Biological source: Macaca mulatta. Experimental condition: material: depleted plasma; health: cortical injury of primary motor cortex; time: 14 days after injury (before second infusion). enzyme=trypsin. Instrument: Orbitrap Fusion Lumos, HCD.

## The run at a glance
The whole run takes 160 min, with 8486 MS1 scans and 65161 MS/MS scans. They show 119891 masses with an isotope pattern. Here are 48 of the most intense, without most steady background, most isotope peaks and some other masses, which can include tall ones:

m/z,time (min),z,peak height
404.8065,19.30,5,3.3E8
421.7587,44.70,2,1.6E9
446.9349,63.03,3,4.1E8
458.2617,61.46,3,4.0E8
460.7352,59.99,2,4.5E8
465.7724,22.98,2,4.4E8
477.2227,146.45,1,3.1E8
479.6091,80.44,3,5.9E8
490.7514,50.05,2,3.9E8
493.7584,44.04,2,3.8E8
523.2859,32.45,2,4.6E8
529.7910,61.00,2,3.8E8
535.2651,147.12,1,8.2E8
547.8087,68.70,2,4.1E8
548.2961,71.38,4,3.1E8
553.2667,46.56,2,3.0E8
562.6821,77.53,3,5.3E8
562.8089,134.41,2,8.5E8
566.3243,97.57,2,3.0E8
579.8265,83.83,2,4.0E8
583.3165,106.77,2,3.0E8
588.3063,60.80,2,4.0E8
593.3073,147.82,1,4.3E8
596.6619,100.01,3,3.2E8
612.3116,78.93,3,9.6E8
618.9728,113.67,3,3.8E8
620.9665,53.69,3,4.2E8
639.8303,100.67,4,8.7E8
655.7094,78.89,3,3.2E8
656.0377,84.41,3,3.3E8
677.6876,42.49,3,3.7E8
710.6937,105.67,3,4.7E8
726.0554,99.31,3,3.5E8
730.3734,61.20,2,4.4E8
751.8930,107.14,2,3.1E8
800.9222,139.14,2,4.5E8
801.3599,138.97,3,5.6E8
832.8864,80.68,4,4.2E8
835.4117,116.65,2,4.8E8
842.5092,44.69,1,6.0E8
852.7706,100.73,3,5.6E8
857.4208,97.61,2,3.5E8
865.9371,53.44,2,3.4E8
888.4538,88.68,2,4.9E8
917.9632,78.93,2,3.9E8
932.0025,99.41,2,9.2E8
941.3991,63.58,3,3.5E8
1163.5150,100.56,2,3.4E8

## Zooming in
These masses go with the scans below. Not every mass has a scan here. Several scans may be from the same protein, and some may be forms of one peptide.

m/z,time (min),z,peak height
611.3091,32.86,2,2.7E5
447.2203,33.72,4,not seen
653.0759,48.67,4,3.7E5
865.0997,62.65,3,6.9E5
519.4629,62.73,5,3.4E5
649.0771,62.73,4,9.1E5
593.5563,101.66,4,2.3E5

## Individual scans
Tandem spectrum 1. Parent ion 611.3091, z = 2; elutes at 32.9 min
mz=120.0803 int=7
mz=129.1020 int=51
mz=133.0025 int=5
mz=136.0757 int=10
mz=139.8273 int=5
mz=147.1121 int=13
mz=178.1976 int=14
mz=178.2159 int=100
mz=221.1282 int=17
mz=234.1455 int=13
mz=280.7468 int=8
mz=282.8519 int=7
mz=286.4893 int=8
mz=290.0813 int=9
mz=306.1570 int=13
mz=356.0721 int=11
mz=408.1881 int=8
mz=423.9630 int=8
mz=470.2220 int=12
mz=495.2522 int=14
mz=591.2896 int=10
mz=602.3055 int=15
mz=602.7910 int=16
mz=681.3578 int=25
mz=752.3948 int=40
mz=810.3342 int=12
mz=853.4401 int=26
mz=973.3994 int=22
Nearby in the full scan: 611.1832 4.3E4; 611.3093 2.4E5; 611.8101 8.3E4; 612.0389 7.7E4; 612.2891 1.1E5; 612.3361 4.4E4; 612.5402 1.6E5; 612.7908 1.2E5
Peak annotations:
y1 147.11
y2 234.15
y4 495.25
y6 681.36
y7 752.39
y8 853.44
b4 470.22
y1-H2O 129.10
p-H2O++ 602.31
p-NH3++ 602.79
immonium F 120.08
Shortlist:
* [-17.0265]-QEKTASVNFSK (firm, 99%)
Protein: Inter-alpha-trypsin inhibitor heavy chain 4 (ITIH4, F7GAG4)

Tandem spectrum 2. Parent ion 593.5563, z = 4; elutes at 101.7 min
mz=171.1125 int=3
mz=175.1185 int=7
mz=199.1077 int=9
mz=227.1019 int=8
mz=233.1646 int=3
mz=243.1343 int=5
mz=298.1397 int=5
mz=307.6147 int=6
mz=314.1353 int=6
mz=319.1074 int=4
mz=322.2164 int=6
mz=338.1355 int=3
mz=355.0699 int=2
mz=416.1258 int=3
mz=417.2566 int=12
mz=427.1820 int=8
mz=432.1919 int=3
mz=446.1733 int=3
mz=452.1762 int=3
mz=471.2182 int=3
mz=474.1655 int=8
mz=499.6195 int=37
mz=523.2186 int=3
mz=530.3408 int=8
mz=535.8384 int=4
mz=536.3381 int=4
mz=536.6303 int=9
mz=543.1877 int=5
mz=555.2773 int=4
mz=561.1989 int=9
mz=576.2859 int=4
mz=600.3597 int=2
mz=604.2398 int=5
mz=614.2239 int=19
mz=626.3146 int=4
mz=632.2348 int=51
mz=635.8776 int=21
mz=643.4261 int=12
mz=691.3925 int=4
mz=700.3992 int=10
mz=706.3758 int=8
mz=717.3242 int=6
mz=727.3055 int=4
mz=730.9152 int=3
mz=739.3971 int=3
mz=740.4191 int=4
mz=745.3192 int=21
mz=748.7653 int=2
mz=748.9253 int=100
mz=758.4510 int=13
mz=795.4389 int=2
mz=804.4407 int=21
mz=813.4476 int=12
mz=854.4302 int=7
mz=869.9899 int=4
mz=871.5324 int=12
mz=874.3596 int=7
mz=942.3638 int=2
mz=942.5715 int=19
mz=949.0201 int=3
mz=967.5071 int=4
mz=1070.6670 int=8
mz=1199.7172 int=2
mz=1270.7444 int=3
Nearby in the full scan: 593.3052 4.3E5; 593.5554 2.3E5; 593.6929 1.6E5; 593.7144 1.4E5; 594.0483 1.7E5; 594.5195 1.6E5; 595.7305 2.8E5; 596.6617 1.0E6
Peak annotations: none made
Shortlist: unknown

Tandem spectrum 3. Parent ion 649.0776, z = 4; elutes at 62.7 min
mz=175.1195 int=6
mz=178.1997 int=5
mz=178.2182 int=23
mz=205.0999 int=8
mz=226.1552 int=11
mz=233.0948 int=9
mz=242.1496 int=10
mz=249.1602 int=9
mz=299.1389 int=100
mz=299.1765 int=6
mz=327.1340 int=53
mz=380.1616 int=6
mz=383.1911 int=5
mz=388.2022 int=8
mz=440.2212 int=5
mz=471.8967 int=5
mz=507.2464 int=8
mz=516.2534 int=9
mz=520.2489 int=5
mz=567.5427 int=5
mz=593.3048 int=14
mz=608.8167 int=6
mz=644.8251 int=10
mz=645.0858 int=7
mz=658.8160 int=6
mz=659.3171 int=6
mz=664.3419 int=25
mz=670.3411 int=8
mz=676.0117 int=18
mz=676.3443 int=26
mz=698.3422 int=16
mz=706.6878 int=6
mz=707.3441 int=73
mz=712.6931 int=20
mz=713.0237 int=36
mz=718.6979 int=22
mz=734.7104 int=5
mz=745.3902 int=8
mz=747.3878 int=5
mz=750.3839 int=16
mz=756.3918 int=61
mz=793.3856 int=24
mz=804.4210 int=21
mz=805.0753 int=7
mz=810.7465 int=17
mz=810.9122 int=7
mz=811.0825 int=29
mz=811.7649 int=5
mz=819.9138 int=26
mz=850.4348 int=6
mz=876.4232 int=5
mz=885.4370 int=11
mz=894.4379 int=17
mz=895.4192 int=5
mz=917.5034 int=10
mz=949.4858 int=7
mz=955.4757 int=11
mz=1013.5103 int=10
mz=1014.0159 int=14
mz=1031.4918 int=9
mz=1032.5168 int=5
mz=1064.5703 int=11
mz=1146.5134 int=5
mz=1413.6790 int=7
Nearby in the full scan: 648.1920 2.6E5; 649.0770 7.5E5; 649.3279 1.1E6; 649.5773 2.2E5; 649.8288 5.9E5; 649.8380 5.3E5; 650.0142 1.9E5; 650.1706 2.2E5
Peak annotations:
y1 175.12
y5 593.30
y6 664.34
y7 793.39
y8 894.44
y9 1031.49
y9++ 516.25
y10 1146.51
y12++ 658.82
y13 1413.68
y13++ 707.34
y13+++ 471.90
y15++ 819.91
y16++ 885.44
y17++ 949.49
y19++ 1013.51
y19+++ 676.01
y20+++ 718.70
y21+++ 756.39
y21++++ 567.54
y22+++ 810.75
b2 327.13
b3 440.22
b8 955.48
b15++ 850.43
y8-H2O 876.42
y9-H2O++ 507.25
y13-H2O++ 698.34
y15-H2O++ 810.91
a2 299.14
p-NH3++++ 644.83
PK internal 226.16
LQ internal 242.15
PGLD internal 383.19
GAKM internal 388.20
PGLDH internal 520.25
y12++ M+1 659.32
y19+++ M+1 676.34
y22+++ M+1 811.08
y19++ M+1 1014.02
Shortlist:
* YYLQGAKMPKPGLDHTEASFSPR (firm, 99%)
Protein: Inter-alpha-trypsin inhibitor heavy chain 4 (ITIH4, F7GAG4)

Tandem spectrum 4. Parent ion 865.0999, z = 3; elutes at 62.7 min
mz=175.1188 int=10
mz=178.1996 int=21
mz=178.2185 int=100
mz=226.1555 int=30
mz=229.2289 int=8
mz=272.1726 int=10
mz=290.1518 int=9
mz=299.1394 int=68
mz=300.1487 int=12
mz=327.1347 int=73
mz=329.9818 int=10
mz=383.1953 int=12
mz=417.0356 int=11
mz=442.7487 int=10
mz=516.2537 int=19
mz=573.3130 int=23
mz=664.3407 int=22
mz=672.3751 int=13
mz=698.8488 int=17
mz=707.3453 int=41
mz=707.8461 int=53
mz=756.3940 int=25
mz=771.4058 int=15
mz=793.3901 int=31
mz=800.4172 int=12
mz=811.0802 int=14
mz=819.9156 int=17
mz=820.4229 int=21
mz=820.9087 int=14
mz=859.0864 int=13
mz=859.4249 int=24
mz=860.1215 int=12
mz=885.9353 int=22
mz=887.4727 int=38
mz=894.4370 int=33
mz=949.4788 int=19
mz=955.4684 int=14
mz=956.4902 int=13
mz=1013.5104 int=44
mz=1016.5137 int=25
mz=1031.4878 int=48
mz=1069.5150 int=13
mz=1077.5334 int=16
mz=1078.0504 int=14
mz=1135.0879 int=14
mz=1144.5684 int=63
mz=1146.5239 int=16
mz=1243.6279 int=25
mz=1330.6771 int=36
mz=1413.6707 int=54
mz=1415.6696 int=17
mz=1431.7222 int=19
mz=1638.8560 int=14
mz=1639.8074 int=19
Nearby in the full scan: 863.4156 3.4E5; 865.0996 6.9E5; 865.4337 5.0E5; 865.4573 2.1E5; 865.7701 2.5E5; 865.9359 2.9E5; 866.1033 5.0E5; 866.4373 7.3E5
The same neutral mass as scan 3, in a different charge state and at about the same time. Shared peaks include that scan's y9++, y10, y13, y13++, y15++, y17++, y19++ and y21+++.
Peak annotations:
y1 175.12
y2 272.17
y6 664.34
y7 793.39
y8 894.44
y9 1031.49
y9++ 516.25
y10 1146.52
y13 1413.67
y13++ 707.35
y15 1638.86
y15++ 819.92
y17++ 949.48
y19++ 1013.51
y20++ 1077.53
y21+++ 756.39
b2 327.13
b8 955.47
b17-H2O++ 956.49
a2 299.14
p-H2O+++ 859.09
p-NH3+++ 859.42
PK internal 226.16
PGLD internal 383.20
y13++ M+1 707.85
y15++ M+1 820.42
Shortlist:
* YYLQGAKMPKPGLDHTEASFSPR (firm, 99%)
Protein: Inter-alpha-trypsin inhibitor heavy chain 4 (ITIH4, F7GAG4)
Further peaks fit a co-eluting peptide: DALTSVQESQVAQQAR, 2+, precursor 865.94. Ions: y5 573.31, y6 672.38, y8 887.47, y9 1016.51, y10 1144.57, y12 1330.68, y13 1431.72

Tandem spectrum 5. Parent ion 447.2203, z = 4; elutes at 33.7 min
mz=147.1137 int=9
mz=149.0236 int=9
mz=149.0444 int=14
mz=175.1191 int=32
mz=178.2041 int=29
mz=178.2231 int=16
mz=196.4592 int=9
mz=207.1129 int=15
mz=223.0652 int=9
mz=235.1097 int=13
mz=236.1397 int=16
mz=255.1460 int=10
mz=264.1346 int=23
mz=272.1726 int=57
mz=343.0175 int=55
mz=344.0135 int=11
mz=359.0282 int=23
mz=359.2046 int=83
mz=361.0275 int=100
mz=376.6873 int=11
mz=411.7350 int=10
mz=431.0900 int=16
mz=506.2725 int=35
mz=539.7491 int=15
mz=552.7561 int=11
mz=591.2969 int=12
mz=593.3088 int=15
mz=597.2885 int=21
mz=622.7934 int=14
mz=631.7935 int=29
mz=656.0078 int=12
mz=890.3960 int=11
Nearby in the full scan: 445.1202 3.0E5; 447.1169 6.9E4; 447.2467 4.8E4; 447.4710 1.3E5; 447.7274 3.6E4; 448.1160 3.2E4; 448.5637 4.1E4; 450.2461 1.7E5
Peak annotations:
y1 175.12
y2 272.17
y3 359.20
y4 506.27
y5 593.31
b5++ 264.13
b11++ 597.29
y2-NH3 255.15
b10-H2O++ 552.76
b12-H2O++ 631.79
SF-CO internal 207.11
SF internal 235.11
Shortlist:
* M[+15.9949]PKPGLDHTEASFSPR (good, 90%)
Protein: Inter-alpha-trypsin inhibitor heavy chain 4 (ITIH4, F7GAG4)

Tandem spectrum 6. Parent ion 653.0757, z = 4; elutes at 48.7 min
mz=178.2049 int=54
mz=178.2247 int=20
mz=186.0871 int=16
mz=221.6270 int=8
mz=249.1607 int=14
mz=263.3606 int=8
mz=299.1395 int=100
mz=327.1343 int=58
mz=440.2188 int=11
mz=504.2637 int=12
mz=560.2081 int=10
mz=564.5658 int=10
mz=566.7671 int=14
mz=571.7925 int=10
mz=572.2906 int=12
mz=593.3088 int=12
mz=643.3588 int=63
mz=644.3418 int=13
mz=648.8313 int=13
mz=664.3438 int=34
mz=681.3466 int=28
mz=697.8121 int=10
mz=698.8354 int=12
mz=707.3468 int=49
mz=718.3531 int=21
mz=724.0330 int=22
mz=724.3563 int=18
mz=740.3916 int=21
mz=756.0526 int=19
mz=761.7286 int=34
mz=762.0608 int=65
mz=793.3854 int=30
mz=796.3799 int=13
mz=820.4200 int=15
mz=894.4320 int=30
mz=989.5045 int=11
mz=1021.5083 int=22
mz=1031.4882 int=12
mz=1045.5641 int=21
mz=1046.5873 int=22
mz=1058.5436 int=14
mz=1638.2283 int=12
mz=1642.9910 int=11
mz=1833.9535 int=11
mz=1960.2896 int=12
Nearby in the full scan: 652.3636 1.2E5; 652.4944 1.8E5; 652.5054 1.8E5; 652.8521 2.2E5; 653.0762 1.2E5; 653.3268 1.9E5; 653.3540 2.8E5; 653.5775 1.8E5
Relative to scan 3, the neutral mass is about 15.99 Da heavier. Shared peaks include scan 3's b2, b3, y5, y6, y7, y8, y9 and y13++. Moved by the same mass, divided by the ion's charge: scan 3's y19++ to 1021.51, y19+++ to 681.35, y20+++ to 724.03, y21+++ to 761.73.
Peak annotations:
y5 593.31
y6 664.34
y7 793.39
y8 894.43
y9 1031.49
y13++ 707.35
y19++ 1021.51
y19+++ 681.35
y20+++ 724.03
y21+++ 761.73
b2 327.13
b3 440.22
y13-NH3++ 698.84
a2 299.14
p-NH3++++ 648.83
QG internal 186.09
y21+++ M+1 762.06
Shortlist:
* YYLQGAKM[+15.9949]PKPGLDHTEASFSPR (good, 90%)
Protein: Inter-alpha-trypsin inhibitor heavy chain 4 (ITIH4, F7GAG4)

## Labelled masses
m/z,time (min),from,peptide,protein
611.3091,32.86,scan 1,[-17.0265]-QEKTASVNFSK,ITIH4
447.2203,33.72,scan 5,M[+15.9949]PKPGLDHTEASFSPR,ITIH4
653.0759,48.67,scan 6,YYLQGAKM[+15.9949]PKPGLDHTEASFSPR,ITIH4
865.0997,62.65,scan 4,YYLQGAKMPKPGLDHTEASFSPR,ITIH4
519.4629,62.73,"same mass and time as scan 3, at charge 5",YYLQGAKMPKPGLDHTEASFSPR,ITIH4
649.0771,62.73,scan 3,YYLQGAKMPKPGLDHTEASFSPR,ITIH4
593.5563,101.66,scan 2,unlabelled,-

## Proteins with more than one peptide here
- Scans 1, 3, 4, 5 and 6: 3 peptides of Inter-alpha-trypsin inhibitor heavy chain 4 (ITIH4, F7GAG4). These scans cover residues 627-649 and 655-665 of its 977 residues.